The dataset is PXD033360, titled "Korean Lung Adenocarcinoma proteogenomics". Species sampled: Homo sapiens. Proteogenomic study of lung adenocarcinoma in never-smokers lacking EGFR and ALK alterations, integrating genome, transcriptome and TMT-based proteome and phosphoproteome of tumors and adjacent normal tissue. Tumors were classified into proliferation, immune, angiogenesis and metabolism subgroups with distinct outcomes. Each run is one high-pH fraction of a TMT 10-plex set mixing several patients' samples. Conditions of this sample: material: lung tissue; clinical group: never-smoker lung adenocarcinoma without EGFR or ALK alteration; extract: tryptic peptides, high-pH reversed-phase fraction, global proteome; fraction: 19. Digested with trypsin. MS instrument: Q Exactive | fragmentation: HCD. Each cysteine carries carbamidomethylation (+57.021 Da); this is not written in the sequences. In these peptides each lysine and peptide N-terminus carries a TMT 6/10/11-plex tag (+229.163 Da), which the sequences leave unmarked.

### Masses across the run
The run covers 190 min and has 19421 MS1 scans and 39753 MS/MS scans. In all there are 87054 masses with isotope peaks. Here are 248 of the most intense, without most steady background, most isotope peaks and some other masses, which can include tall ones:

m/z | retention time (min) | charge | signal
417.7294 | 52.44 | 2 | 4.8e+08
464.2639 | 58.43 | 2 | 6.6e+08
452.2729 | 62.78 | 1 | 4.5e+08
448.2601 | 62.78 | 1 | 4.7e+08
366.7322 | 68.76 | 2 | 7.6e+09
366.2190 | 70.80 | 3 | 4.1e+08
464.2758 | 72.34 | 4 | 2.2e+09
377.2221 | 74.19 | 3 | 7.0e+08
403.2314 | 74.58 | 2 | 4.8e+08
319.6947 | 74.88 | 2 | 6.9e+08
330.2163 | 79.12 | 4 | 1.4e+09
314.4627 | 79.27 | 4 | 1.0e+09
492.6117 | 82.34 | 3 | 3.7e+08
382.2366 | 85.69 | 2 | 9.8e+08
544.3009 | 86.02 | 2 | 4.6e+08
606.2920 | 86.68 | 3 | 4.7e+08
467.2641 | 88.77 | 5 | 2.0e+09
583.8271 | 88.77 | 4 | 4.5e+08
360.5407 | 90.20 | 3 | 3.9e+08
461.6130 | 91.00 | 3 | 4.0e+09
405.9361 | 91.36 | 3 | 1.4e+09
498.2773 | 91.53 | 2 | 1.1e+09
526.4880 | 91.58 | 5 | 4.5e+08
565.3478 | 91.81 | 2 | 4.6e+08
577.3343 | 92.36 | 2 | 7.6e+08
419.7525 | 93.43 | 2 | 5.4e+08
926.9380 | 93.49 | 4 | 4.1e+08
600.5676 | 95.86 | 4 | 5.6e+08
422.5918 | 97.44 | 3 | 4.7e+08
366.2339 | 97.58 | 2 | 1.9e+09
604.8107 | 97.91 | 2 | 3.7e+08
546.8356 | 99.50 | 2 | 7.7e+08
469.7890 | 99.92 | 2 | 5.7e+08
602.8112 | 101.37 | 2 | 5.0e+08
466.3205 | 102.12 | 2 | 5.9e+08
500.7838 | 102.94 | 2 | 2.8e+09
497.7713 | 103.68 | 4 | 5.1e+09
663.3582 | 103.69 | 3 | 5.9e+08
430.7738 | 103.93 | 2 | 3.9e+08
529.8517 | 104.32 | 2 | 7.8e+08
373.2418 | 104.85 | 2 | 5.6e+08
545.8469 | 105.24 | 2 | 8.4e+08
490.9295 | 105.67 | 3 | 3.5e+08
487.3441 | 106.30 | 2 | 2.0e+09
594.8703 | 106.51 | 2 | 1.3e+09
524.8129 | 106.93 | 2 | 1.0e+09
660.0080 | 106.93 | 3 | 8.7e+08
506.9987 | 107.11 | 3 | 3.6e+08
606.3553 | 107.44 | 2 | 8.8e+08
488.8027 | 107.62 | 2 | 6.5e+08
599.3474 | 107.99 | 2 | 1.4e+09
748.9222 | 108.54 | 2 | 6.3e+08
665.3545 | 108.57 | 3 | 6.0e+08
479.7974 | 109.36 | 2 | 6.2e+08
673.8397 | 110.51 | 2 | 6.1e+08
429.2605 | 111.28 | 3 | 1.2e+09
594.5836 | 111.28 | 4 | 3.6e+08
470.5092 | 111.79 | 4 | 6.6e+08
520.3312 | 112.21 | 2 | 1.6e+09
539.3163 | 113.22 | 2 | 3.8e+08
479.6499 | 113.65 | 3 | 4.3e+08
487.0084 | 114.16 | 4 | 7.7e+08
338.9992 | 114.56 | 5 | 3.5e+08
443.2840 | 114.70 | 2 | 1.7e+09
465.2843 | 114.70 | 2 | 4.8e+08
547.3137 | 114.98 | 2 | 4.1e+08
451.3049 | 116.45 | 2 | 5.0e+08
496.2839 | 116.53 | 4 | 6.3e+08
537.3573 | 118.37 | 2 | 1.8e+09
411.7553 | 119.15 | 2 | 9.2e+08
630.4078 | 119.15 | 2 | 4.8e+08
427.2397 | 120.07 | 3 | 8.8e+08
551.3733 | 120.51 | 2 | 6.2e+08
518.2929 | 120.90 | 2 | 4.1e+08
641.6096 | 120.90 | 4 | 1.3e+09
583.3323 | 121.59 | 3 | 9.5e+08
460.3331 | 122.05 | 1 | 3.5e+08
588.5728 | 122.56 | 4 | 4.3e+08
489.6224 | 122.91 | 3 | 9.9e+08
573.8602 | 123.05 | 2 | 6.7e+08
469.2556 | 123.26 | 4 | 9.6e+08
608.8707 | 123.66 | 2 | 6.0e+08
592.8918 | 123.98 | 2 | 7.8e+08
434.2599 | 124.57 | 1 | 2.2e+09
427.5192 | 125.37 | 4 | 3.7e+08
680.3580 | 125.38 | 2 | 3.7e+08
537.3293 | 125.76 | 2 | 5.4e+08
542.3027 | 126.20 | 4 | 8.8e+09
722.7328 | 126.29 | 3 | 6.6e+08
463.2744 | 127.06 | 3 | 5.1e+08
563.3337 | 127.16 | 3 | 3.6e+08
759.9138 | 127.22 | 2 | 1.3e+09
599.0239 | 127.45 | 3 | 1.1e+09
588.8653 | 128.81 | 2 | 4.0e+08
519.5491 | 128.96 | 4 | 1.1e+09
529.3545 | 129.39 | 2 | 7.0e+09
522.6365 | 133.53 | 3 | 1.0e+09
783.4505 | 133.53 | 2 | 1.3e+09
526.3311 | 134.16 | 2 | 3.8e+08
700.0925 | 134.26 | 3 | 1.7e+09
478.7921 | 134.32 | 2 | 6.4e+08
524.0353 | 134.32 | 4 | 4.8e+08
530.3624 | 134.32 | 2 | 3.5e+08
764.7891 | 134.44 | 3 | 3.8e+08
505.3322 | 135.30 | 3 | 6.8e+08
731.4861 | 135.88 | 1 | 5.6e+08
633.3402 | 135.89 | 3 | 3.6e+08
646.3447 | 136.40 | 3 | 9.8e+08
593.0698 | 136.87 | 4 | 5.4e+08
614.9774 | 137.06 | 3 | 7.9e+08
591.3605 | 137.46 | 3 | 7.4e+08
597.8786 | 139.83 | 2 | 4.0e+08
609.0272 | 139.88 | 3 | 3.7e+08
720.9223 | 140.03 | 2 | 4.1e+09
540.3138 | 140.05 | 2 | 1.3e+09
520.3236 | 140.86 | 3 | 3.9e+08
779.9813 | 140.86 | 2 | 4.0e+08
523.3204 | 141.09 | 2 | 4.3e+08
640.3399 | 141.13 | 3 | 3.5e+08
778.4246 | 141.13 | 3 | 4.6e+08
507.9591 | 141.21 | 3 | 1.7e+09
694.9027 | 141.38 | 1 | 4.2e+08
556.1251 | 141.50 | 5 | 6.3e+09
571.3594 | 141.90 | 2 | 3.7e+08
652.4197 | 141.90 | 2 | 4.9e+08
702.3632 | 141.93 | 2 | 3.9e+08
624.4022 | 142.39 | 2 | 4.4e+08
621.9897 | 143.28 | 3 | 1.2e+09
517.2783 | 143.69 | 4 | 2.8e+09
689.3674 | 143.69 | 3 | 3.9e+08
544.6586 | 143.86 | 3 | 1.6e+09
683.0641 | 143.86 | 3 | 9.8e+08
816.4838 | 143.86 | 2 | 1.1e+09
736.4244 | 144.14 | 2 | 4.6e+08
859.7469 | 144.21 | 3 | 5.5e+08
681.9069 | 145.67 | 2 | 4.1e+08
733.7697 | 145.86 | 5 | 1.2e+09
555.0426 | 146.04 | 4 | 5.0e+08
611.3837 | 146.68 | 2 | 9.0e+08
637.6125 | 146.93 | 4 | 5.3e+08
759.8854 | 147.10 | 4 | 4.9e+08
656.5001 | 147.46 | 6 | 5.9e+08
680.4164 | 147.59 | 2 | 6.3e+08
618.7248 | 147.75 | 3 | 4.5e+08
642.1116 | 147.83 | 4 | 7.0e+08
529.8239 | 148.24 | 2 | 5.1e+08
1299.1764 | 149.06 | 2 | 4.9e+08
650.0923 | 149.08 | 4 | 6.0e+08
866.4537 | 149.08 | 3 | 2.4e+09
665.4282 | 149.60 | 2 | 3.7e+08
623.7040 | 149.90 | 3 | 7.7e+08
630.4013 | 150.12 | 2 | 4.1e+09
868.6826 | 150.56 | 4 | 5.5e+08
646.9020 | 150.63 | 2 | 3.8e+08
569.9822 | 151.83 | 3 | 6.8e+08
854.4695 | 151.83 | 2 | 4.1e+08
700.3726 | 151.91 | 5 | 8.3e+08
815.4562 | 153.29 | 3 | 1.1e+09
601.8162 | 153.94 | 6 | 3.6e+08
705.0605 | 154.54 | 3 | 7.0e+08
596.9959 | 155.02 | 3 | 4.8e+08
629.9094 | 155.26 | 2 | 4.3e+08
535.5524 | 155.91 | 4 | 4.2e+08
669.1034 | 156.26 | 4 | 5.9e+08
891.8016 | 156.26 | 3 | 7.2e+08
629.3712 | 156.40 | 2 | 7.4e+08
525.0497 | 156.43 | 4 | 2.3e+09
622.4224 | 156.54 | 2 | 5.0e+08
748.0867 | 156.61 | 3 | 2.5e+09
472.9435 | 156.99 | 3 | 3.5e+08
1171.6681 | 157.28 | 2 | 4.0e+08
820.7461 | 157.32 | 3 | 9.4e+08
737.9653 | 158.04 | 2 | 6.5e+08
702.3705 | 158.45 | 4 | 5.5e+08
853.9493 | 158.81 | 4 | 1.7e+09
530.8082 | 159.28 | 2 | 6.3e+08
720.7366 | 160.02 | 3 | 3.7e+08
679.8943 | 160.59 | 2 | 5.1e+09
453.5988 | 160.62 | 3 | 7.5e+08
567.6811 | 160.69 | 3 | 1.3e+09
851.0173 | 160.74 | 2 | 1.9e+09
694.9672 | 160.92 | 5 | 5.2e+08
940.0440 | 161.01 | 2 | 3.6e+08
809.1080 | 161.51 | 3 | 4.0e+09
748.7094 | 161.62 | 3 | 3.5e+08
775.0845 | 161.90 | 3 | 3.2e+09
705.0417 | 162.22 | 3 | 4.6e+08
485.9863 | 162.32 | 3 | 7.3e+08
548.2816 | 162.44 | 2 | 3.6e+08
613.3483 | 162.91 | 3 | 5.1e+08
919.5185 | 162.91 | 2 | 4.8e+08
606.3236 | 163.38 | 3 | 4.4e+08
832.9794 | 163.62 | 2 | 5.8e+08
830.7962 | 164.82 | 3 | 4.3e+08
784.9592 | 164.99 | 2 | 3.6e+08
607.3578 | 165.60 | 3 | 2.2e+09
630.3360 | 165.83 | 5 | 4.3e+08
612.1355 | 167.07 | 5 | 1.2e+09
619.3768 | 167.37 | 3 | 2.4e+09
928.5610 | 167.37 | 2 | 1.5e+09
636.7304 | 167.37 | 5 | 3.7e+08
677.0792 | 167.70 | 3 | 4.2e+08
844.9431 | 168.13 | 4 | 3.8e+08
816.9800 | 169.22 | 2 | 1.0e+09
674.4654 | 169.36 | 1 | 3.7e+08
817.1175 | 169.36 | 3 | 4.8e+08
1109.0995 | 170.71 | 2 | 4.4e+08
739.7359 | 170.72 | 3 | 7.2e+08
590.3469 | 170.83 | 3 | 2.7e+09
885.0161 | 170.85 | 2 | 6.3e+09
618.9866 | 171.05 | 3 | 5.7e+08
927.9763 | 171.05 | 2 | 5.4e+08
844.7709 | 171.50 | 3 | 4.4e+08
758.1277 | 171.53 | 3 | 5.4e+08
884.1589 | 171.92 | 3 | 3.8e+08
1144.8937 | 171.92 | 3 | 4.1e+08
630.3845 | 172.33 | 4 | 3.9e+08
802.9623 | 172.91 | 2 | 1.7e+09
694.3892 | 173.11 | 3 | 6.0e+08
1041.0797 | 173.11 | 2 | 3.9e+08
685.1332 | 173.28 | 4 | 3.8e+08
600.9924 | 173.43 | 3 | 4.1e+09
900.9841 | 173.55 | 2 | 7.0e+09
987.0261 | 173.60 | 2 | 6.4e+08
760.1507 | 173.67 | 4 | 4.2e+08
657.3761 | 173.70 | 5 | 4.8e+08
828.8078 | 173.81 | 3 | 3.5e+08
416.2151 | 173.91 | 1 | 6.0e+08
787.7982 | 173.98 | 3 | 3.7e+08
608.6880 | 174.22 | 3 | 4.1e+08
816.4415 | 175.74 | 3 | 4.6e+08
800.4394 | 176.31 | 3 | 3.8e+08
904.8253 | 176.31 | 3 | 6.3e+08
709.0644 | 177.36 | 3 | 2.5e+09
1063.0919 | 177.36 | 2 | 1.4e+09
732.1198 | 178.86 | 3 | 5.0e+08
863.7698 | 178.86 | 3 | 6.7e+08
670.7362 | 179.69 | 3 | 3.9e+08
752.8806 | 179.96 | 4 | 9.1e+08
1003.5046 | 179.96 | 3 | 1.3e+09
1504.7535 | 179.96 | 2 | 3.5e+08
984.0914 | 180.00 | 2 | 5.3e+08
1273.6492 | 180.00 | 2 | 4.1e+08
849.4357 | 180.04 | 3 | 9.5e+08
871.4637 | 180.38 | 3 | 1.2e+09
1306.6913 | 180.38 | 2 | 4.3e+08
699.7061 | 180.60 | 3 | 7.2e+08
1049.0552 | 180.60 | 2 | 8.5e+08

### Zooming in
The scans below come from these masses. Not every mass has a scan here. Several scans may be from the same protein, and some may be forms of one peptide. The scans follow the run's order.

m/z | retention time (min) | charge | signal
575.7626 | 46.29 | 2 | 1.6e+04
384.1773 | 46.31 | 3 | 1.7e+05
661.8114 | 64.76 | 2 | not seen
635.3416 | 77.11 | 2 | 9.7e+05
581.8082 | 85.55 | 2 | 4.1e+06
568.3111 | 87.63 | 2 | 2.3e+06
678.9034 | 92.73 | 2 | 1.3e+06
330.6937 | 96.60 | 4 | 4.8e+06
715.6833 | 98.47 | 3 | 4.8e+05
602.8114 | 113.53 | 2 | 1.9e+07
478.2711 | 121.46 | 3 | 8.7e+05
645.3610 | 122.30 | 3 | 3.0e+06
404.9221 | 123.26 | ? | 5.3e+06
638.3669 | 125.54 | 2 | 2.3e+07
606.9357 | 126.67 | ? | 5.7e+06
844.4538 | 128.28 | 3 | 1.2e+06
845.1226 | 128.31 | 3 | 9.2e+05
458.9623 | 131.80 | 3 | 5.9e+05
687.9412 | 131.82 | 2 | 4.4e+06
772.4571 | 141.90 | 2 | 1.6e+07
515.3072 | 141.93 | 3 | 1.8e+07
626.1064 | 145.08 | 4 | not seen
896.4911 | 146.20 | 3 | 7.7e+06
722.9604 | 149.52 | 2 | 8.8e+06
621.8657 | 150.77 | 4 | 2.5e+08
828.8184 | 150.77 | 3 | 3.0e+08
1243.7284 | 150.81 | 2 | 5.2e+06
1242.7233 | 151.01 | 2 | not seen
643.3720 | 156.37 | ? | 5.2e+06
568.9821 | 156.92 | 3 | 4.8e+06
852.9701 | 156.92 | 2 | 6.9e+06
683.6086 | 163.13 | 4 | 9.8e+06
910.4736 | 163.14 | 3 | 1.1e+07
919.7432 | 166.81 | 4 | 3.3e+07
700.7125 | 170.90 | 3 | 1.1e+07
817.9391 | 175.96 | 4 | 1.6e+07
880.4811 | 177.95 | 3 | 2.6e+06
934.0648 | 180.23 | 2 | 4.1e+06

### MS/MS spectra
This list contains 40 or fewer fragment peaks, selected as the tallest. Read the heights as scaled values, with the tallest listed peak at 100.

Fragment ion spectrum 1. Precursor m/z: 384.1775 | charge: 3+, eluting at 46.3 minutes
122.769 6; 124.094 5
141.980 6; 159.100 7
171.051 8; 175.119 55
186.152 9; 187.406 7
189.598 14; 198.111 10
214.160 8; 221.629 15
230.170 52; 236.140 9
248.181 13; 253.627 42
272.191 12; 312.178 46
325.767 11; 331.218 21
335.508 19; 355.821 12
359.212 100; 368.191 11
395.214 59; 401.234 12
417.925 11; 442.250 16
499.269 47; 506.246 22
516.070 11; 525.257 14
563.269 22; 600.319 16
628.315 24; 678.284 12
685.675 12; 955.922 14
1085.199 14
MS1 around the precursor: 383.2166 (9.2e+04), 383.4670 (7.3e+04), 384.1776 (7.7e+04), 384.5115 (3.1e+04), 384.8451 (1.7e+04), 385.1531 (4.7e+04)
Peak annotations:
y1	175.12
y2	312.18
b1	359.21
b2	506.25
b3	563.27
y3-CH4SO	395.21
b2-CH4SO	442.25
b3-CH4SO	499.27
b4-CH4SO	628.32
a1	331.22
whole tag	230.17
Leading candidate: EM(+15.99)GEM(+15.99)HR
Reliability: very high

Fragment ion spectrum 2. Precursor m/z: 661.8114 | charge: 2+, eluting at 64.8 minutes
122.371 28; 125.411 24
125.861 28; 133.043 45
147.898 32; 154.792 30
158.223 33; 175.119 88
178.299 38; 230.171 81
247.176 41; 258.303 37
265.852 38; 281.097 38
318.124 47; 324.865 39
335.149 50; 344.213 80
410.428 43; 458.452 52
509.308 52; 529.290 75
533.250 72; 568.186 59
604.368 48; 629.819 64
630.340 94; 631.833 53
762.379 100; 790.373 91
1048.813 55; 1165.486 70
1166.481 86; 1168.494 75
Peak annotations:
y1	175.12
y2	335.15
y4	533.25
b1	344.21
b3	529.29
b4	630.34
b5	790.37
y2-NH3	318.12
a5	762.38
C(cam) immonium	133.04
whole tag	230.17
Leading candidate: NANTCPTCR
Reliability: very high

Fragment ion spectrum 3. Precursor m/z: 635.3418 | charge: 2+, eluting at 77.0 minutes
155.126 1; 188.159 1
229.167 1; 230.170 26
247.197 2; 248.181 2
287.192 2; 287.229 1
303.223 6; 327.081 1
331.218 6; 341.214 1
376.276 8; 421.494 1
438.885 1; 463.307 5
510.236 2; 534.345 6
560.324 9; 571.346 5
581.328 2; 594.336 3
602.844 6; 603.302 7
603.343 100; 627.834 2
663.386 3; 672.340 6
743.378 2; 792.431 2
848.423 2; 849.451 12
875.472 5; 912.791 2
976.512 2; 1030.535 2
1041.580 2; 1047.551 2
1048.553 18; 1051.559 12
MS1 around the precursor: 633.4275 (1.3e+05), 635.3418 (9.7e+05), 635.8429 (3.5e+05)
Peak annotations:
y1	376.28
y2	463.31
y3	534.35
y4	663.39
y5	792.43
b1	331.22
y6-CH4SO	875.47
b4-CH4SO	672.34
b5-CH4SO	743.38
a1	303.22
parent-CH4SO^2	603.34
whole tag	230.17
Leading candidate: TM(+15.99)EEASK
Reliability: high

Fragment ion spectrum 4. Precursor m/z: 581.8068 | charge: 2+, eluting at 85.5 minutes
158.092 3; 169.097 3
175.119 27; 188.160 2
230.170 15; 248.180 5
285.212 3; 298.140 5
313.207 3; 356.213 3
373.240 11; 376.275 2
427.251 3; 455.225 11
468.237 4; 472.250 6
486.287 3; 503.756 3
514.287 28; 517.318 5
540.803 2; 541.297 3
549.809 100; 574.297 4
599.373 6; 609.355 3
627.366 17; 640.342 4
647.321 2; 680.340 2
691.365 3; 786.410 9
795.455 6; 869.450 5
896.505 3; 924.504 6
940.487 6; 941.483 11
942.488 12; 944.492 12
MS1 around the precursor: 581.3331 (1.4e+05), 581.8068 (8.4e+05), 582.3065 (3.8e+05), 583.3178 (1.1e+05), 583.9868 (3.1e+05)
Peak annotations:
y1	175.12
y4	472.25
y7	786.41
b4	691.37
y1-NH3	158.09
y4-NH3	455.23
b2-CH4SO	427.25
b4-CH4SO	627.37
b6-CH4SO	795.46
b7-CH4SO	924.50
parent-CH4SO^2	549.81
whole tag	230.17
Leading candidate: M(+15.99)NSLPAER
Reliability: high

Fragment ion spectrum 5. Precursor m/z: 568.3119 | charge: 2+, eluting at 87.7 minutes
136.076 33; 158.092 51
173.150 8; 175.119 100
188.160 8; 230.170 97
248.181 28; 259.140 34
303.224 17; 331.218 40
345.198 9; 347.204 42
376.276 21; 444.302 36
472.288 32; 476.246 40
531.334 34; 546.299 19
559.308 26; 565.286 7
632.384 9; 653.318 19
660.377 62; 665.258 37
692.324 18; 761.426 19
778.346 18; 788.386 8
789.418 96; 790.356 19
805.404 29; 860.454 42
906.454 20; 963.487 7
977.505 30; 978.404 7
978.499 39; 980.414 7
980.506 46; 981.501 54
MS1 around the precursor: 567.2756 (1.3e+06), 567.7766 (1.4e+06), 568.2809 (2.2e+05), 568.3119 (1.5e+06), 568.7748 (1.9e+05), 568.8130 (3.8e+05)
Peak annotations:
y1	175.12
y3	347.20
y4	476.25
y6	692.32
y7	805.40
b1	331.22
b2	444.30
b3	531.33
b4	660.38
b5	789.42
b6	860.45
y1-NH3	158.09
y2-NH3	259.14
y7-NH3	788.39
a1	303.22
a4	632.38
a5	761.43
parent-H2O^2	559.31
whole tag	230.17
Leading candidate: TLSEEATR
Reliability: very high

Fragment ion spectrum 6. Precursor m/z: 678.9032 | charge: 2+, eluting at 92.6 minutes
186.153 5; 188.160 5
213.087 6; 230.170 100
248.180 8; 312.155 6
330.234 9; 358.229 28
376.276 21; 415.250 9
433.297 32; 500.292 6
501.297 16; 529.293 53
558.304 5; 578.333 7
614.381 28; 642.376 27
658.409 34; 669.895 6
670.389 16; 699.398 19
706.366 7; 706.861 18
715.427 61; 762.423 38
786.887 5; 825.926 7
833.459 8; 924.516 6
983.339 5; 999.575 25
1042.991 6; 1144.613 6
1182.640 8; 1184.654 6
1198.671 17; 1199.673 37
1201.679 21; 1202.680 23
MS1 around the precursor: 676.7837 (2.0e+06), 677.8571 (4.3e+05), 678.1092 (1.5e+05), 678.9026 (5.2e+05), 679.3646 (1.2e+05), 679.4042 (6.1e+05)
Peak annotations:
y1	376.28
y2	433.30
y4	658.41
y5	715.43
y8	999.58
y8^2	500.29
b1	358.23
b2	415.25
b3	529.29
b4	642.38
b5	699.40
b7	924.52
a1	330.23
a3	501.30
a4	614.38
parent-H2O^2	669.90
parent-NH3^2	670.39
whole tag	230.17
Leading candidate: QGNIGPQGK
Reliability: very high

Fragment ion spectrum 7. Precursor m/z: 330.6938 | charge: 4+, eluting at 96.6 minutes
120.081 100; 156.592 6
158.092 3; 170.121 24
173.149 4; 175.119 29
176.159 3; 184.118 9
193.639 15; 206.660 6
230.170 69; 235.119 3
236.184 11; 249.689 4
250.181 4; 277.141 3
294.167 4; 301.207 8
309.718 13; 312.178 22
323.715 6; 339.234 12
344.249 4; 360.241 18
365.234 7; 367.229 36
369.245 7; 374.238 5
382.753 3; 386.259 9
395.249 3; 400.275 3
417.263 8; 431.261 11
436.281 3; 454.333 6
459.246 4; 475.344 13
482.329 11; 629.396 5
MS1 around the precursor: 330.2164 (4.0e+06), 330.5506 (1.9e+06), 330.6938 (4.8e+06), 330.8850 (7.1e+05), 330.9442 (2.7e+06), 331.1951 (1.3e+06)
Peak annotations:
y1	175.12
y2	312.18
y2^2	156.59
y3	459.25
b1^2	193.64
b2^2	250.18
b3^2	323.72
b4^2	374.24
b5^2	431.26
y1-NH3	158.09
y2-H2O	294.17
b2-NH3	482.33
b3-NH3	629.40
b4-H2O^2	365.23
F immonium	120.08
whole tag	230.17
Leading candidate: RLFTNFHR
Reliability: moderate
Also possible: RIFTNFHR [very low]

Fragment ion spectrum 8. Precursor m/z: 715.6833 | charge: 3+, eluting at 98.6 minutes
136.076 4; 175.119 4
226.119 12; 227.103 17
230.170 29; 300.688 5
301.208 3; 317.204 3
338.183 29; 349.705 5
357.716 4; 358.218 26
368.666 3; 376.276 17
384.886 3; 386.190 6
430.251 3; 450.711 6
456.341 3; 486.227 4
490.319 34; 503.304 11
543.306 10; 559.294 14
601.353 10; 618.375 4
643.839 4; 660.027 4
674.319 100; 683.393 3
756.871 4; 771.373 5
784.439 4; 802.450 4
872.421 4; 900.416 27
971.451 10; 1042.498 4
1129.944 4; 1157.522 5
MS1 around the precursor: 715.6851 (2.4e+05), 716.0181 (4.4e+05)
Peak annotations:
y1	376.28
y2	490.32
y3	618.38
y4^2	358.22
b1	301.21
b2	430.25
b3	559.29
b4	674.32
b5	771.37
b6	900.42
b7	971.45
b8	1042.50
b9	1157.52
y3-NH3	601.35
y4-NH3^2	349.71
a6	872.42
int PQ	226.12
int PE	227.10
whole tag	230.17
Leading candidate: AEEDPEAADSGEPQNK
Reliability: very high

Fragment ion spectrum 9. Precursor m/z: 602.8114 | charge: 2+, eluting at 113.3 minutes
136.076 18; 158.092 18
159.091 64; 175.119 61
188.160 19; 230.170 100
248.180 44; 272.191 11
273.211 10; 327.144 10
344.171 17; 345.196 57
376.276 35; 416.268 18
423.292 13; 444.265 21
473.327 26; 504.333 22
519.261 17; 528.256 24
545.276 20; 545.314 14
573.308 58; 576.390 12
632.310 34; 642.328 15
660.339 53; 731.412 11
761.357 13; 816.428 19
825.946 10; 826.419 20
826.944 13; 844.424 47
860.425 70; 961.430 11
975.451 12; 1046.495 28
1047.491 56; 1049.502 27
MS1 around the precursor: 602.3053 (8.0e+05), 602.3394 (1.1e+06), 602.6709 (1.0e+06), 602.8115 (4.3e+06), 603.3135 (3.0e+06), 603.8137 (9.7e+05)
Peak annotations:
y1	175.12
y4	545.28
y5	632.31
y6	761.36
y7	860.43
b1	345.20
b2	444.27
b3	573.31
b4	660.34
b6	844.42
y1-NH3	158.09
y2-NH3	344.17
y4-NH3	528.26
b4-H2O	642.33
b6-H2O	826.42
a2	416.27
a3	545.31
a6	816.43
W immonium	159.09
whole tag	230.17
Leading candidate: DVESPSWR
Reliability: very high

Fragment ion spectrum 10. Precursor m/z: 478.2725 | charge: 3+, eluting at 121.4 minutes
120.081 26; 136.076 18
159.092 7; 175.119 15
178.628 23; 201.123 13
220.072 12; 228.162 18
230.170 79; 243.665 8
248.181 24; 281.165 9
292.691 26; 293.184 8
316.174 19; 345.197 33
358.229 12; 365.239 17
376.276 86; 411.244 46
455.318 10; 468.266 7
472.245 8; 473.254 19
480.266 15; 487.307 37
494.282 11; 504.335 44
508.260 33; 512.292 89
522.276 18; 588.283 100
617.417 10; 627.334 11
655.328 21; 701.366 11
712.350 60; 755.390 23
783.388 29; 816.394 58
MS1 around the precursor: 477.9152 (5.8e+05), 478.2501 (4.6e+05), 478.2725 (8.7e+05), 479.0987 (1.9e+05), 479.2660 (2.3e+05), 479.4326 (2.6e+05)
Peak annotations:
y1	376.28
y2	504.34
y3	617.42
b1	358.23
b2	473.25
b3	588.28
b4	701.37
b5	816.39
y2-NH3	487.31
whole tag	230.17
Leading candidate: QDDIDLQK
Reliability: very high

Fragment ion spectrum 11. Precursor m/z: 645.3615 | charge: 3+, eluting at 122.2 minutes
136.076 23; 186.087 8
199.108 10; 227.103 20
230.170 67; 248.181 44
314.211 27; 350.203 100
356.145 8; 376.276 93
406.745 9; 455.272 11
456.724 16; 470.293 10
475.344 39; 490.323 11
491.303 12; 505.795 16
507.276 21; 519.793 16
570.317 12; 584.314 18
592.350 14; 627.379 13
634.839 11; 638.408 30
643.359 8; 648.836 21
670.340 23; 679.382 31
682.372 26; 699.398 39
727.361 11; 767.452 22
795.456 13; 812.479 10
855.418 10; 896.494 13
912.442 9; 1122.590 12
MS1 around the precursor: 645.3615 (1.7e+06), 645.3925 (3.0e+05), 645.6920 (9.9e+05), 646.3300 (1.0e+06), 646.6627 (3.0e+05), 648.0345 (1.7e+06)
Peak annotations:
y1	376.28
y2	475.34
y3	638.41
y4	767.45
y5	896.49
y7	1122.59
b4	699.40
b4^2	350.20
b5	812.48
b5^2	406.75
b6^2	455.27
b7^2	519.79
b8^2	584.31
b9^2	648.84
b2-NH3	470.29
b4-NH3	682.37
b5-NH3	795.46
int TP	199.11
int PE	227.10
int PEE	356.15
Y immonium	136.08
whole tag	230.17
Leading candidate: RTPDLPEEEYVK
Reliability: very high
Apparently also in the isolation window: GYGYGQGAGTLSTDK (3+), giving y2 491.30, b3 507.28, y3 592.35, b4 670.34, y4 679.38, b5 727.36, b6 855.42, b7 912.44

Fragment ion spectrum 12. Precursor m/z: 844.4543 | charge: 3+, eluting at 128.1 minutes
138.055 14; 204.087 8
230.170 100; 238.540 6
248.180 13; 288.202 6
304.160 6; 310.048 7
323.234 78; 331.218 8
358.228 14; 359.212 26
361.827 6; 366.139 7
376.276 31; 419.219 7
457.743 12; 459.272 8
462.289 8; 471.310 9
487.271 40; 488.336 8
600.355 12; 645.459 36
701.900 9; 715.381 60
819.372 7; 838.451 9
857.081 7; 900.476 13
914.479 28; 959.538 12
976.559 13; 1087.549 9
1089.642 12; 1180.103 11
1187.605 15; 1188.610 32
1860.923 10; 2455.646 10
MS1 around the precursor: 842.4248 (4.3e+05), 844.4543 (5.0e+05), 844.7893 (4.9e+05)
Peak annotations:
y1	376.28
y3	645.46
y3^2	323.23
y6	976.56
y7	1089.64
y10^2	701.90
b1	359.21
b2	487.27
b3	600.36
b4	715.38
b6	914.48
y6-NH3	959.54
y15-NH3^2	900.48
a1	331.22
a2	459.27
parent-H2O^3	838.45
whole tag	230.17
Leading candidate: EQLDQAGSANQALSEDIRK
Reliability: very high

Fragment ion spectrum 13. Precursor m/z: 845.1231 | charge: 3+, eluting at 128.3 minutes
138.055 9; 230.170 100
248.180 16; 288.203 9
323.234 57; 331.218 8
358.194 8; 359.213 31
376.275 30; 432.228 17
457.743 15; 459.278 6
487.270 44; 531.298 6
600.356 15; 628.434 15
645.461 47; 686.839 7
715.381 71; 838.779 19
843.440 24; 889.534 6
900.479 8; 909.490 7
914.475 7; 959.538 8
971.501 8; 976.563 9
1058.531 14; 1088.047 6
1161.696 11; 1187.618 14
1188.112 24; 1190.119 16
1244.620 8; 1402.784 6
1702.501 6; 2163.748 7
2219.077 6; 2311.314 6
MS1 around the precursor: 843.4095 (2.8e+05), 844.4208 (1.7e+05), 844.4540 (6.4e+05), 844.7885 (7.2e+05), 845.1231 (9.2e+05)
Peak annotations:
y1	376.28
y3	645.46
y3^2	323.23
y5	889.53
y6	976.56
y10	1402.78
b1	359.21
b2	487.27
b3	600.36
b4	715.38
b5	843.44
b6	914.48
b7	971.50
b8	1058.53
y3-NH3	628.43
y6-NH3	959.54
y15-NH3^2	900.48
a1	331.22
a2	459.28
parent-NH3^3	838.78
whole tag	230.17
Leading candidate: EQLDQAGSANQALSEDIRK via the M+2 peak
Reliability: very high

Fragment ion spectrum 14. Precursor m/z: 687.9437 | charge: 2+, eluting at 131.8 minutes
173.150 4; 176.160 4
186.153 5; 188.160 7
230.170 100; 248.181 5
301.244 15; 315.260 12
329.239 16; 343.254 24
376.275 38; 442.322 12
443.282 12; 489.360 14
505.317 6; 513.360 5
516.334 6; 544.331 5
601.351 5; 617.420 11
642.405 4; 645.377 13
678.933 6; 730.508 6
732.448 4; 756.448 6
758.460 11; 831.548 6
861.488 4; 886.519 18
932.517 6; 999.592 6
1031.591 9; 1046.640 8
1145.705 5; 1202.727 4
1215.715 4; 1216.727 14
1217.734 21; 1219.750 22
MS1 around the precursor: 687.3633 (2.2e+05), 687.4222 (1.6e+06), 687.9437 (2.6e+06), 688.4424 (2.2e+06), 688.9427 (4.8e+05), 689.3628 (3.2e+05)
Peak annotations:
y1	376.28
y2	489.36
y3	617.42
y4	730.51
y5	831.55
y7	1046.64
b1	329.24
b2	443.28
b3	544.33
b4	645.38
b5	758.46
b6	886.52
a1	301.24
a3	516.33
parent-H2O^2	678.93
whole tag	230.17
Leading candidate: VNTTLQIK
Reliability: high

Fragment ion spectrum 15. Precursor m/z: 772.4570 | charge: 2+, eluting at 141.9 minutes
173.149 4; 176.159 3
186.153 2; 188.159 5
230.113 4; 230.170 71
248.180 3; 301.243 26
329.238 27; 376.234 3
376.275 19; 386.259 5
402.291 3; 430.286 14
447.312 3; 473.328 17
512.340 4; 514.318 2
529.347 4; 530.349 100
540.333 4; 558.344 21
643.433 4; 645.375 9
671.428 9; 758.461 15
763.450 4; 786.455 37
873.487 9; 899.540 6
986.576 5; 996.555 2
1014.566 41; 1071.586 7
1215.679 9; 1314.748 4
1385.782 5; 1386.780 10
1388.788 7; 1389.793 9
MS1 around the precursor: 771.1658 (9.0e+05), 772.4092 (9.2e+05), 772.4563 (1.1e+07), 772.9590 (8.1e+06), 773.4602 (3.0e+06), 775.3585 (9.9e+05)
Peak annotations:
y1	376.28
y2	473.33
y3	530.35
y4	645.38
y5	758.46
y6	873.49
y7	986.58
y9	1215.68
b1	329.24
b2	430.29
b3	558.34
b4	671.43
b5	786.46
b6	899.54
b7	1014.57
b8	1071.59
y3-H2O	512.34
b3-H2O	540.33
b7-H2O	996.56
a1	301.24
a2	402.29
a4	643.43
parent-H2O^2	763.45
int TQ	230.11
whole tag	230.17
Leading candidate: VTQLDLDGPK
Reliability: very high

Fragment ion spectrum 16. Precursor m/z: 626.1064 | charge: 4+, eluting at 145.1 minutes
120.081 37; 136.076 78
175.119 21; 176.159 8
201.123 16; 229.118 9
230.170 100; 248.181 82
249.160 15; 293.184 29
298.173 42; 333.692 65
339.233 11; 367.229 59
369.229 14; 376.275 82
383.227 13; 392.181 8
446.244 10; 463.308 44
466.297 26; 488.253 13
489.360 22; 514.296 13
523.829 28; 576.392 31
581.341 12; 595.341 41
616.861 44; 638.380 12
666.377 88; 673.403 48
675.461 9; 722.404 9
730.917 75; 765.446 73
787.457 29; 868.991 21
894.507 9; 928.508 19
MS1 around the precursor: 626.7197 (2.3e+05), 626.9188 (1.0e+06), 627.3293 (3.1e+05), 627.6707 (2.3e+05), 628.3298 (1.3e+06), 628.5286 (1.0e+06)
Peak annotations:
y1	376.28
y2	463.31
y3	576.39
y4	675.46
y7^2	523.83
y8^2	581.34
y9^2	616.86
y10^2	673.40
y11^2	730.92
y12^2	787.46
y13^2	868.99
b1	367.23
b2	466.30
b3	595.34
b3^2	298.17
b4	666.38
b4^2	333.69
b5	765.45
b5^2	383.23
b6	928.51
y11-NH3^2	722.40
a1	339.23
a4	638.38
int LS	201.12
int VE	229.12
int YID	392.18
Y immonium	136.08
whole tag	230.17
Leading candidate: HVEAVYIDIADRSQVLSK
Reliability: very high

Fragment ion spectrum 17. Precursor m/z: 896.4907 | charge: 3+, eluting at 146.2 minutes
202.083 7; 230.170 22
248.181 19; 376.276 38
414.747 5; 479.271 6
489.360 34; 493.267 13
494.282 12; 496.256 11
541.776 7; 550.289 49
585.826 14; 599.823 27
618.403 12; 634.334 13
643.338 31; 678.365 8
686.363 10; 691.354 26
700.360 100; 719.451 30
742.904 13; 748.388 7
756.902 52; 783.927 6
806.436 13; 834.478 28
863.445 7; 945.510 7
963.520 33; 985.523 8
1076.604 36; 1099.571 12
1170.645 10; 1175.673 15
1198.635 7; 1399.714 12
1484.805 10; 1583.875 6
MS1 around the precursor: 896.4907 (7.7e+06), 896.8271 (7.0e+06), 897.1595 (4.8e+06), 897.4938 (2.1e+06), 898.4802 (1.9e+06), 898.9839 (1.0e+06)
Peak annotations:
y1	376.28
y2	489.36
y3	618.40
y4	719.45
y5	834.48
y6	963.52
y7	1076.60
y8	1175.67
b6	985.52
b6^2	493.27
b7	1099.57
b7^2	550.29
b8	1198.64
b8^2	599.82
b9^2	643.34
b10	1399.71
b10^2	700.36
b11^2	756.90
b12^2	806.44
y6-H2O	945.51
b7-NH3^2	541.78
b9-H2O^2	634.33
b10-H2O^2	691.35
b11-NH3^2	748.39
a8	1170.65
int SN	202.08
whole tag	230.17
Leading candidate: RVENQENVSNLVIEDTELK
Reliability: very high

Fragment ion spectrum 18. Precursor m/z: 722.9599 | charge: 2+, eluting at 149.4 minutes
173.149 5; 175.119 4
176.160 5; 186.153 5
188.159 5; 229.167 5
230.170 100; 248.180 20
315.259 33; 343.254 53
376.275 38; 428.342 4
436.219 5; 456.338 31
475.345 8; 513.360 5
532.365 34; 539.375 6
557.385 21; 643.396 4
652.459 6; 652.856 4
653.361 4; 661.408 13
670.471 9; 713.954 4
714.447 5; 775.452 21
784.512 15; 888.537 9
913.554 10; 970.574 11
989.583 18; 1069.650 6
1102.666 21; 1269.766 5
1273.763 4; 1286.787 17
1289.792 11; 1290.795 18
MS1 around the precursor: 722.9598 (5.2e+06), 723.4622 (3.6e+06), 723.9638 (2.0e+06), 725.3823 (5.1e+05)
Peak annotations:
y1	376.28
y2	475.35
y3	532.37
y4	661.41
y5	775.45
y6	888.54
y7	989.58
y8	1102.67
b1	343.25
b2	456.34
b3	557.39
b4	670.47
b5	784.51
b6	913.55
b7	970.57
b8	1069.65
y4-H2O	643.40
b3-H2O	539.38
b4-H2O	652.46
a1	315.26
a2	428.34
parent-H2O^2	713.95
parent-NH3^2	714.45
whole tag	230.17
Leading candidate: ILTLNEGVK
Reliability: very high

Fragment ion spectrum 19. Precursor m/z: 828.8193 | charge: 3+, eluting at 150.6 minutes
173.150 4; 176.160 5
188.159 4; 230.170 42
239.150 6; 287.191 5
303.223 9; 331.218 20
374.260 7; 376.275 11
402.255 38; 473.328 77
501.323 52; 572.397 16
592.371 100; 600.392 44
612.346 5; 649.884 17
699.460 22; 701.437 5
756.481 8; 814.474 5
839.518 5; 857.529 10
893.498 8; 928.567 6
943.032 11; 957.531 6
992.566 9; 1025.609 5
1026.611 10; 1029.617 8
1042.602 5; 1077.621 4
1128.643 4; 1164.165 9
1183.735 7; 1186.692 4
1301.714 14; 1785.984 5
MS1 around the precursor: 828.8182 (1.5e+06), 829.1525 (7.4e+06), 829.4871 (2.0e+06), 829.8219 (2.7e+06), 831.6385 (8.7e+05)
Peak annotations:
y1	376.28
y2	473.33
y3	572.40
y4	701.44
y6	928.57
y8	1183.74
y8^2	592.37
y9^2	649.88
y14	1785.98
y14^2	893.50
y15^2	943.03
y16^2	992.57
y18^2	1077.62
b1	331.22
b2	402.26
b3	501.32
b4	600.39
b5	699.46
b6	756.48
b7	857.53
b10	1186.69
b11	1301.71
b7-H2O	839.52
a1	303.22
a2	374.26
whole tag	230.17
Leading candidate: TAVVVGTITDDVRVQEVPK
Reliability: very high

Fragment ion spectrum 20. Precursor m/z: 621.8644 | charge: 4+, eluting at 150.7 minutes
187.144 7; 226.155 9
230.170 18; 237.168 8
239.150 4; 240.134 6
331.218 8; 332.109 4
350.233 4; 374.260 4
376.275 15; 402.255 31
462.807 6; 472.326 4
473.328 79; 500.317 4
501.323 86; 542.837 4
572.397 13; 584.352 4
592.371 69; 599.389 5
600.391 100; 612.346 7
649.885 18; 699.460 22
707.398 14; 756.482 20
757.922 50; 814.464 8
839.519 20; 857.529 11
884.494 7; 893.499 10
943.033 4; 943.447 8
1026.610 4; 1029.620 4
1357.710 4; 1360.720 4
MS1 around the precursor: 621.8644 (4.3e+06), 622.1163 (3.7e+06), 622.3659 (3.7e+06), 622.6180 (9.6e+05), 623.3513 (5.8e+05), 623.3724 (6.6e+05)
The same neutral mass as scan 19, in a different charge state and at about the same time. Recurring here: scan 19's b7, y1, y2, y3, y8^2, y9^2, y14^2 and y15^2.
Peak annotations:
y1	376.28
y2	473.33
y2^2	237.17
y3	572.40
y7^2	542.84
y8^2	592.37
y9^2	649.89
y10^2	707.40
y11^2	757.92
y12^2	814.46
y14^2	893.50
y15^2	943.03
b1	331.22
b2	402.26
b3	501.32
b4	600.39
b5	699.46
b6	756.48
b7	857.53
y14-H2O^2	884.49
b7-H2O	839.52
a2	374.26
int TDD	332.11
whole tag	230.17
Leading candidate: TAVVVGTITDDVRVQEVPK
Reliability: very high

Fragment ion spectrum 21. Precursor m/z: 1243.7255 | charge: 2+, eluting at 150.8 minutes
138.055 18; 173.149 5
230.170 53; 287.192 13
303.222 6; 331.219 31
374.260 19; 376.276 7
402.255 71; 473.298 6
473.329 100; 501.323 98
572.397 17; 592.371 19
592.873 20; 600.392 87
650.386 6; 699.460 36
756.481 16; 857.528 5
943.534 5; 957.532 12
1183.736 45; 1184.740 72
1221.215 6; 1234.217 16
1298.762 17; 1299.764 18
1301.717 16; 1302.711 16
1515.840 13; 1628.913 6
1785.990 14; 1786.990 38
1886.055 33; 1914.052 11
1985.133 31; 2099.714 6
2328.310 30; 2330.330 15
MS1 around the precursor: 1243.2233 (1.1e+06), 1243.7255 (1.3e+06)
Peak annotations:
y1	376.28
y2	473.33
y3	572.40
y8	1184.74
y9	1299.76
y9^2	650.39
y11	1515.84
y12	1628.91
y14	1786.99
y15	1886.06
y15^2	943.53
y16	1985.13
b1	331.22
b2	402.26
b3	501.32
b4	600.39
b5	699.46
b6	756.48
b7	857.53
b11	1301.72
b16	1914.05
b16^2	957.53
a1	303.22
a2	374.26
parent-H2O^2	1234.22
whole tag	230.17
b11 M+1	1302.71
Leading candidate: TAVVVGTITDDVRVQ(+0.98)EVPK via the M+1 peak
Reliability: moderate
Also possible: TAVVVGTITDDVRVQEVPK via the M+2 peak [very low]

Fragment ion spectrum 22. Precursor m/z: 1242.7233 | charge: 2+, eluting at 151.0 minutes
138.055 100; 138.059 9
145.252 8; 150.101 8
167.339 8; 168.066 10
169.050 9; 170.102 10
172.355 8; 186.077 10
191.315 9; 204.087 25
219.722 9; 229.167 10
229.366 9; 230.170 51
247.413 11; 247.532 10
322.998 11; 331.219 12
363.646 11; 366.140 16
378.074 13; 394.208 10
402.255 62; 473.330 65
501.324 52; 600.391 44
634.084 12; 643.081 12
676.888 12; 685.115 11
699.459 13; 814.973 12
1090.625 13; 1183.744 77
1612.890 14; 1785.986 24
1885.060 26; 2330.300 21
Same neutral mass as scan 20, in a different charge state and at about the same time. Recurring here: that scan's b1, b2, b3, b4, b5 and y2.
Peak annotations:
y2	473.33
y8	1183.74
y14	1785.99
y15	1885.06
b1	331.22
b2	402.26
b3	501.32
b4	600.39
b5	699.46
whole tag	230.17
Leading candidate: TAVVVGTITDDVRVQEVPK
Reliability: high

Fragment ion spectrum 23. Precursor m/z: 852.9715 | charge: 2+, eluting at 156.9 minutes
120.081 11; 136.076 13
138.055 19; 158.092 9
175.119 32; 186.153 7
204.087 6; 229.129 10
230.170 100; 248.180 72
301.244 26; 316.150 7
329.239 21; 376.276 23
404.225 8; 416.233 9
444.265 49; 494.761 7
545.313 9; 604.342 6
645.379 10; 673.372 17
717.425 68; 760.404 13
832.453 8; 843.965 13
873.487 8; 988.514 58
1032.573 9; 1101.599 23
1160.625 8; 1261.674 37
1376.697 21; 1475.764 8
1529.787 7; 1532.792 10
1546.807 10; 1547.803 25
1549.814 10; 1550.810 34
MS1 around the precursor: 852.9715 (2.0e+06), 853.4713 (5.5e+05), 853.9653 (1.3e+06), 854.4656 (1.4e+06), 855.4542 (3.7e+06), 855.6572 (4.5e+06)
Peak annotations:
y1	175.12
y4	404.23
y6	604.34
y7	717.43
y8	832.45
y10	1032.57
y11	1160.63
y12	1261.67
y13	1376.70
b1	329.24
b2	444.27
b3	545.31
b4	673.37
b5	760.40
b6	873.49
b7	988.51
b8	1101.60
y1-NH3	158.09
y2-NH3	229.13
a1	301.24
a4	645.38
parent-H2O^2	843.97
int SLD	316.15
whole tag	230.17
Leading candidate: VDTQSLDLLSSAAR
Reliability: very high

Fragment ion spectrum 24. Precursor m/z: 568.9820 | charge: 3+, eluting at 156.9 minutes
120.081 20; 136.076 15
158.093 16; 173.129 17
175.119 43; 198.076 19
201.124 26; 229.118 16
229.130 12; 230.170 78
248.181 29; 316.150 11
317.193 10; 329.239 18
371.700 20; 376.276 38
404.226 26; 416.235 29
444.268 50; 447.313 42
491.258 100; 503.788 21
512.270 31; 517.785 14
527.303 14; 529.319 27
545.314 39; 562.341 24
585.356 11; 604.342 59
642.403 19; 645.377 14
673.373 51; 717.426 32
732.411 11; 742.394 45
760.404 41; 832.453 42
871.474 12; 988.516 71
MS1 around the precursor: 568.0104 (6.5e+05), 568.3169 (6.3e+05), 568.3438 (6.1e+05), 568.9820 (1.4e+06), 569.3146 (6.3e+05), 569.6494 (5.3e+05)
The same neutral mass as scan 23, at another charge and at about the same time. The peaks in common include that scan's b4, b5, b7, y1, y4, y6, y7 and y8.
Peak annotations:
y1	175.12
y3	317.19
y4	404.23
y5	491.26
y6	604.34
y7	717.43
y8	832.45
b1	329.24
b2	444.27
b3	545.31
b4	673.37
b5	760.40
b7	988.52
y1-NH3	158.09
y2-NH3	229.13
b3-H2O	527.30
b5-H2O	742.39
a4	645.38
a5	732.41
int SL-CO	173.13
int SL	201.12
int LD	229.12
int SLD	316.15
whole tag	230.17
Leading candidate: VDTQSLDLLSSAAR
Reliability: very high

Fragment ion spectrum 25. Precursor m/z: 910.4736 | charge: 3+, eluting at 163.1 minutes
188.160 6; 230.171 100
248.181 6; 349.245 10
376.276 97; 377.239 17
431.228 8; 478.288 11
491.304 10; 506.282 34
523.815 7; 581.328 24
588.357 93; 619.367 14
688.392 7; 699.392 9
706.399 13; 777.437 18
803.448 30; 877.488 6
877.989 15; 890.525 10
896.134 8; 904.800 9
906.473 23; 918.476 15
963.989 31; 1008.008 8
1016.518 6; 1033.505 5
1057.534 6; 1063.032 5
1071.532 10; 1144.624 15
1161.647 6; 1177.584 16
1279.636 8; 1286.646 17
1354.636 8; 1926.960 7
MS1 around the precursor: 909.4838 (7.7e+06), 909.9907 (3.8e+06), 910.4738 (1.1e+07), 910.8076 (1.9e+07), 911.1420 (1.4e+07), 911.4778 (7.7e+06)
Peak annotations:
y1	376.28
y2	491.30
y3	588.36
y5	803.45
y6	918.48
y7	1033.51
y10	1354.64
b1	377.24
b2	506.28
b3	619.37
b4	706.40
b5	777.44
b6	890.53
b7^2	523.82
b8	1161.65
b8^2	581.33
b10^2	688.39
b14^2	906.47
b15	1926.96
b15^2	963.99
b17^2	1071.53
b19^2	1177.58
y4-NH3	699.39
b8-NH3	1144.62
a1	349.25
a2	478.29
parent-NH3^3	904.80
whole tag	230.17
Leading candidate: FEISAIRDLTTGYDDSQPDK
Reliability: very high

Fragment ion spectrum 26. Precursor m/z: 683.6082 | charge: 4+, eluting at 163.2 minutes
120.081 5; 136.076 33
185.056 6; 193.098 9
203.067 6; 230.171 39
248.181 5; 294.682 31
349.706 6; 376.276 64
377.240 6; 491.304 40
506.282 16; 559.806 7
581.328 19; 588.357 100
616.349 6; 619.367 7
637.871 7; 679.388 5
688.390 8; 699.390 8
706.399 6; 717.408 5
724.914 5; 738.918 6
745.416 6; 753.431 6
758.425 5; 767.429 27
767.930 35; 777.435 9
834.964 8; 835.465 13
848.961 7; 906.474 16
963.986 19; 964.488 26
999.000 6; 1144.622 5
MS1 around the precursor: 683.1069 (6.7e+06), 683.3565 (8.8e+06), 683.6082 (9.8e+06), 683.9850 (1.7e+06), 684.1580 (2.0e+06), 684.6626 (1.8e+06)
Peak annotations:
y1	376.28
y2	491.30
y3	588.36
y3^2	294.68
b1	377.24
b2	506.28
b3	619.37
b4	706.40
b5	777.44
b8^2	581.33
b9^2	637.87
b10^2	688.39
b11^2	738.92
b12^2	767.43
b13^2	848.96
b14^2	906.47
b15^2	963.99
y4-NH3	699.39
y4-H2O^2	349.71
b8-NH3	1144.62
b10-H2O^2	679.39
b12-H2O^2	758.43
int DS-H2O	185.06
int DS	203.07
F immonium	120.08
Y immonium	136.08
whole tag	230.17
b12^2 M+1	767.93
b15^2 M+1	964.49
Leading candidate: FEISAIRDLTTGYDDSQPDK via the M+2 peak
Reliability: very high

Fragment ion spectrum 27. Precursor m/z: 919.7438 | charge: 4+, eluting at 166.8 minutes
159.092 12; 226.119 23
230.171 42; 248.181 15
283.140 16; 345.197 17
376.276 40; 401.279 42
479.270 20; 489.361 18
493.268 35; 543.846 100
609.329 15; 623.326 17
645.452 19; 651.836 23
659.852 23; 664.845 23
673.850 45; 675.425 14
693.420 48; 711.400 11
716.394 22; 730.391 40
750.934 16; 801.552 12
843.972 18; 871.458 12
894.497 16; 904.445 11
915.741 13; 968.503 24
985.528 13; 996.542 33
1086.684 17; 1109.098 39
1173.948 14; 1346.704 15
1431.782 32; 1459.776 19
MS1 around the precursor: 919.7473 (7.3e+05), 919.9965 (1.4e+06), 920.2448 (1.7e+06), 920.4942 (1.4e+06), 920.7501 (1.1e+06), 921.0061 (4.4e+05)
Peak annotations:
y1	376.28
y2	489.36
y4	645.45
y5	801.55
y5^2	401.28
y8	1086.68
y8^2	543.85
y11^2	693.42
y12^2	750.93
y13^2	843.97
y14^2	894.50
y16^2	996.54
y18^2	1109.10
b1	345.20
b6	985.53
b6^2	493.27
b8^2	623.33
b9^2	673.85
b10	1459.78
b10^2	730.39
b13^2	871.46
b4-NH3	711.40
b6-NH3	968.50
b9-H2O^2	664.85
a10	1431.78
int PQ	226.12
int PQG	283.14
W immonium	159.09
whole tag	230.17
Leading candidate: DNIRQEPYTLPQGFTWDALDLGDRGVLK
Reliability: very high

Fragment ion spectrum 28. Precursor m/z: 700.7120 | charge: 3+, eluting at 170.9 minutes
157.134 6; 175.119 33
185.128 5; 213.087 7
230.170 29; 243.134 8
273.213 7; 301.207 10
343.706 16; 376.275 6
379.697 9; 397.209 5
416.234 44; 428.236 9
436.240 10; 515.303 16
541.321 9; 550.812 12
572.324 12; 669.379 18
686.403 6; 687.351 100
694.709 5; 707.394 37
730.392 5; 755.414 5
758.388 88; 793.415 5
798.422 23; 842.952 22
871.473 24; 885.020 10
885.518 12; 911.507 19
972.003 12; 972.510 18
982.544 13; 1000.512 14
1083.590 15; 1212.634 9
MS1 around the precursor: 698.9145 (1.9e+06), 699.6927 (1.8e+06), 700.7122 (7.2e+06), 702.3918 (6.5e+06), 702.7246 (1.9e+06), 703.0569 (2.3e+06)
Peak annotations:
y1	175.12
y5	686.40
y5^2	343.71
y9^2	550.81
y12^2	707.39
y14^2	793.42
y15^2	842.95
b1	301.21
b2	416.23
b3	515.30
b4	572.32
b5	687.35
b6	758.39
b7	871.47
b8	1000.51
y3-NH3	428.24
y4-NH3	541.32
y5-NH3	669.38
y6-NH3	798.42
y7-NH3	911.51
y8-NH3	982.54
y9-NH3	1083.59
y10-NH3	1212.63
a1	273.21
a6	730.39
parent-H2O^3	694.71
int AL-CO	157.13
int AL	185.13
int LE	243.13
whole tag	230.17
Leading candidate: ADVGDALETALEQLNRR
Reliability: very high

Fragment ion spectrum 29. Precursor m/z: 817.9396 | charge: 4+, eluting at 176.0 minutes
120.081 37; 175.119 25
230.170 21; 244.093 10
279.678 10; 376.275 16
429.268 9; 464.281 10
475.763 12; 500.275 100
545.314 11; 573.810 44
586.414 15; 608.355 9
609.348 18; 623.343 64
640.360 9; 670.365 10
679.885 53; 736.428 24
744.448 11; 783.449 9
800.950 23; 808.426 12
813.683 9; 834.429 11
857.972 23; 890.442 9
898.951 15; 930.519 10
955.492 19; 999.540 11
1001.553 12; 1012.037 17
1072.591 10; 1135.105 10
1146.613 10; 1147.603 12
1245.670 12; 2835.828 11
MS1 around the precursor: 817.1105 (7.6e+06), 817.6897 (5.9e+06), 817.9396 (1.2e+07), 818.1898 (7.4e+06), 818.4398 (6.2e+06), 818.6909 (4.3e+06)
Peak annotations:
y1	175.12
y4^2	279.68
y9^2	545.31
y14^2	834.43
y15^2	898.95
y16^2	955.49
y17^2	1012.04
y19^2	1135.11
b7	999.54
b7^2	500.28
b8	1146.61
b8^2	573.81
b9	1245.67
b9^2	623.34
b10^2	679.89
b11^2	736.43
b12^2	800.95
b13^2	857.97
y5-NH3	670.37
y6-NH3	783.45
y7-NH3	930.52
y8-NH3	1001.55
y9-NH3	1072.59
y15-NH3^2	890.44
b4-NH3	640.36
int QD	244.09
F immonium	120.08
whole tag	230.17
Leading candidate: DRVGVQDFVLLENFTSEAAFIENLRR via the M+1 peak
Reliability: high

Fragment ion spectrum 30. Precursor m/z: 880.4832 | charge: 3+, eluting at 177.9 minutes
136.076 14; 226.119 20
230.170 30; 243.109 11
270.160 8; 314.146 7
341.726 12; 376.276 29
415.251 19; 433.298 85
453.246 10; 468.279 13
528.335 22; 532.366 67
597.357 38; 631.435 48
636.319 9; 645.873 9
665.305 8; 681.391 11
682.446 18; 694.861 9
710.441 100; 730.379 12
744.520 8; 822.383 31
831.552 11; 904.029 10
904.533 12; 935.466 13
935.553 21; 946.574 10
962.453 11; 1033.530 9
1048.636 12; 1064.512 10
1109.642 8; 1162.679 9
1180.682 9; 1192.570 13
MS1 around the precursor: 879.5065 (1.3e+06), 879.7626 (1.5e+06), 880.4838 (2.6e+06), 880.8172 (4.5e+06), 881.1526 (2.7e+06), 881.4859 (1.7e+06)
Peak annotations:
y1	376.28
y2	433.30
y3	532.37
y4	631.44
y5	744.52
y6	831.55
y7	946.57
y8	1109.64
y9	1180.68
b2	415.25
b3	528.34
b7	1033.53
y11-H2O^2	681.39
b4-H3PO4	597.36
b5-H3PO4	710.44
b7-H3PO4	935.55
b8-H3PO4	1048.64
b9-H3PO4	1162.68
int PQ	226.12
int NQ	243.11
int NQA	314.15
int PQLN	453.25
Y immonium	136.08
whole tag	230.17
Leading candidate: NAIS(+79.97)LPQLNQAAYDSLVVGK
Reliability: high

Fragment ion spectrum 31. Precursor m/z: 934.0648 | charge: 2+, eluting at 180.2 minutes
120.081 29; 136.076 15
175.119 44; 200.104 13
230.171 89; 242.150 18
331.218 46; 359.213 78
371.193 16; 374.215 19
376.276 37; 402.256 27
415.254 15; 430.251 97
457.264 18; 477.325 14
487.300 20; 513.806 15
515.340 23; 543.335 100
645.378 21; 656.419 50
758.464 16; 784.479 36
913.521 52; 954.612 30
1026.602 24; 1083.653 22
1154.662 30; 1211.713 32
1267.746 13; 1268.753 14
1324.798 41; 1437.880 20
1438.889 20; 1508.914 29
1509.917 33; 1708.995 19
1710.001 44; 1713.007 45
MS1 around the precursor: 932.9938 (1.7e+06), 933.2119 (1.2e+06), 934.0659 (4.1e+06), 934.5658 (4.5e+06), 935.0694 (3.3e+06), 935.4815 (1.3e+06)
Peak annotations:
y1	175.12
y3	374.22
y4	487.30
y8	954.61
y9	1083.65
y10	1211.71
y11	1324.80
y12	1437.88
y13	1508.91
b1	359.21
b2	430.25
b3	543.34
b4	656.42
b5	784.48
b6	913.52
b7	1026.60
b8	1154.66
b9	1267.75
a1	331.22
a2	402.26
a3	515.34
int AQ	200.10
int LQ	242.15
int LQE	371.19
whole tag	230.17
b9 M+1	1268.75
y12 M+1	1438.89
y13 M+1	1509.92
Leading candidate: EALLQELQLIIAQR
Reliability: very high

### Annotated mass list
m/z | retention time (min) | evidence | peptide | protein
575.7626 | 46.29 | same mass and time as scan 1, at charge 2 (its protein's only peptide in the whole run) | EM(+15.99)GEM(+15.99)HR | EPCAM (rests on one peptide)
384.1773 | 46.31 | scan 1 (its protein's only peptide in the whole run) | EM(+15.99)GEM(+15.99)HR | EPCAM (rests on one peptide)
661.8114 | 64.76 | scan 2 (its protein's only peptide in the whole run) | NANTCPTCR | RNF4 (rests on one peptide)
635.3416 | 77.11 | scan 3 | TM(+15.99)EEASK | NMT1
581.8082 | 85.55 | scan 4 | M(+15.99)NSLPAER | NMT1
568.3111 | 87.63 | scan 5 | TLSEEATR | CROCC
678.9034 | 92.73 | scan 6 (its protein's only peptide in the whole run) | QGNIGPQGK | SFTPD (rests on one peptide)
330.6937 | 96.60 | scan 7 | RLFTNFHR (I or L uncertain) | PITPNA (or a close relative)
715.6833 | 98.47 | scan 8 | AEEDPEAADSGEPQNK | TERF2IP
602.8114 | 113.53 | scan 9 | DVESPSWR | MYO1C
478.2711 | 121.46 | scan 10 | QDDIDLQK | TERF2IP
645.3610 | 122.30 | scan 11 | RTPDLPEEEYVK | TERF2IP
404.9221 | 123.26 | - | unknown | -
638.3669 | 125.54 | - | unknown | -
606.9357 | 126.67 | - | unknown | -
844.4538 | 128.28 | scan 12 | EQLDQAGSANQALSEDIRK | CROCC
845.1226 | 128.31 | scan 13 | EQLDQAGSANQALSEDIRK via the M+2 peak | CROCC
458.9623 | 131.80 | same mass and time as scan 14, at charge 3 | VNTTLQIK | CAP1
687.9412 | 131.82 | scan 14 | VNTTLQIK | CAP1
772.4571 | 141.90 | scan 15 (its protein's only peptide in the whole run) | VTQLDLDGPK | PDAP1 (rests on one peptide)
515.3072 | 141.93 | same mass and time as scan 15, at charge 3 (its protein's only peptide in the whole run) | VTQLDLDGPK | PDAP1 (rests on one peptide)
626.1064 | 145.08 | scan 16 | HVEAVYIDIADRSQVLSK | PITPNA
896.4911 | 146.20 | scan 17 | RVENQENVSNLVIEDTELK | CAP1
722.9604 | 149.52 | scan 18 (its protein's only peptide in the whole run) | ILTLNEGVK | PTPA (rests on one peptide)
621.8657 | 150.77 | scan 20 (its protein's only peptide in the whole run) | TAVVVGTITDDVRVQEVPK | RPL18 (rests on one peptide)
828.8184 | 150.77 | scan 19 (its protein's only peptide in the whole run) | TAVVVGTITDDVRVQEVPK | RPL18 (rests on one peptide)
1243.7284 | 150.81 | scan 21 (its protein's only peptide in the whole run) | TAVVVGTITDDVRVQ(+0.98)EVPK via the M+1 peak (uncertain) | RPL18 (rests on one peptide)
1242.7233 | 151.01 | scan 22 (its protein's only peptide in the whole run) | TAVVVGTITDDVRVQEVPK | RPL18 (rests on one peptide)
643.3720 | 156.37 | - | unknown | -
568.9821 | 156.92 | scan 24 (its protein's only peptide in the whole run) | VDTQSLDLLSSAAR | PROM2 (rests on one peptide)
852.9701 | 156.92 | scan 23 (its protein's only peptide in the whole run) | VDTQSLDLLSSAAR | PROM2 (rests on one peptide)
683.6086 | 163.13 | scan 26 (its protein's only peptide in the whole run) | FEISAIRDLTTGYDDSQPDK via the M+2 peak | PGM2 (rests on one peptide)
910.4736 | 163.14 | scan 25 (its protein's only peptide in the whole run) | FEISAIRDLTTGYDDSQPDK | PGM2 (rests on one peptide)
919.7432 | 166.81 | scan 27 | DNIRQEPYTLPQGFTWDALDLGDRGVLK | NMT1
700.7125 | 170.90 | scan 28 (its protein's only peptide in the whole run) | ADVGDALETALEQLNRR | CHPF2 (rests on one peptide)
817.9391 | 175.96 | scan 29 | DRVGVQDFVLLENFTSEAAFIENLRR via the M+1 peak | MYO1C
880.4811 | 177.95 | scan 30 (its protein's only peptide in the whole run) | NAIS(+79.97)LPQLNQAAYDSLVVGK | CDC42EP1 (rests on one peptide)
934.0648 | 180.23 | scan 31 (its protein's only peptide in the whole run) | EALLQELQLIIAQR | WWC3 (rests on one peptide)

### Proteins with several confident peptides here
- Scans 3, 4 and 27: 3 peptides of Glycylpeptide N-tetradecanoyltransferase 1 (NMT1, P30419). These scans cover residues 81-88, 108-114 and 143-170 of its 496 residues.
- Scans 5, 12 and 13: 2 peptides of Rootletin (CROCC, Q5TZA2). These scans cover residues 241-259 and 894-901 of its 2017 residues.
- Scans 7 and 16: 2 peptides of Phosphatidylinositol transfer protein alpha isoform (PITPNA, Q00169). These scans cover residues 135-152 and 219-226 of its 270 residues. 1 of the peptides could also come from a close relative.
- Scans 8, 10 and 11: 3 peptides of Telomeric repeat-binding factor 2-interacting protein 1 (TERF2IP, Q9NYB0). These scans cover residues 213-240 and 365-372 of its 399 residues.
- Scans 9 and 29: 2 peptides of Unconventional myosin-Ic (MYO1C, O00159). These scans cover residues 44-69 and 405-412 of its 1063 residues.
- Scans 14 and 17: 2 peptides of Adenylyl cyclase-associated protein 1 (CAP1, Q01518). These scans cover residues 330-348 and 357-364 of its 475 residues.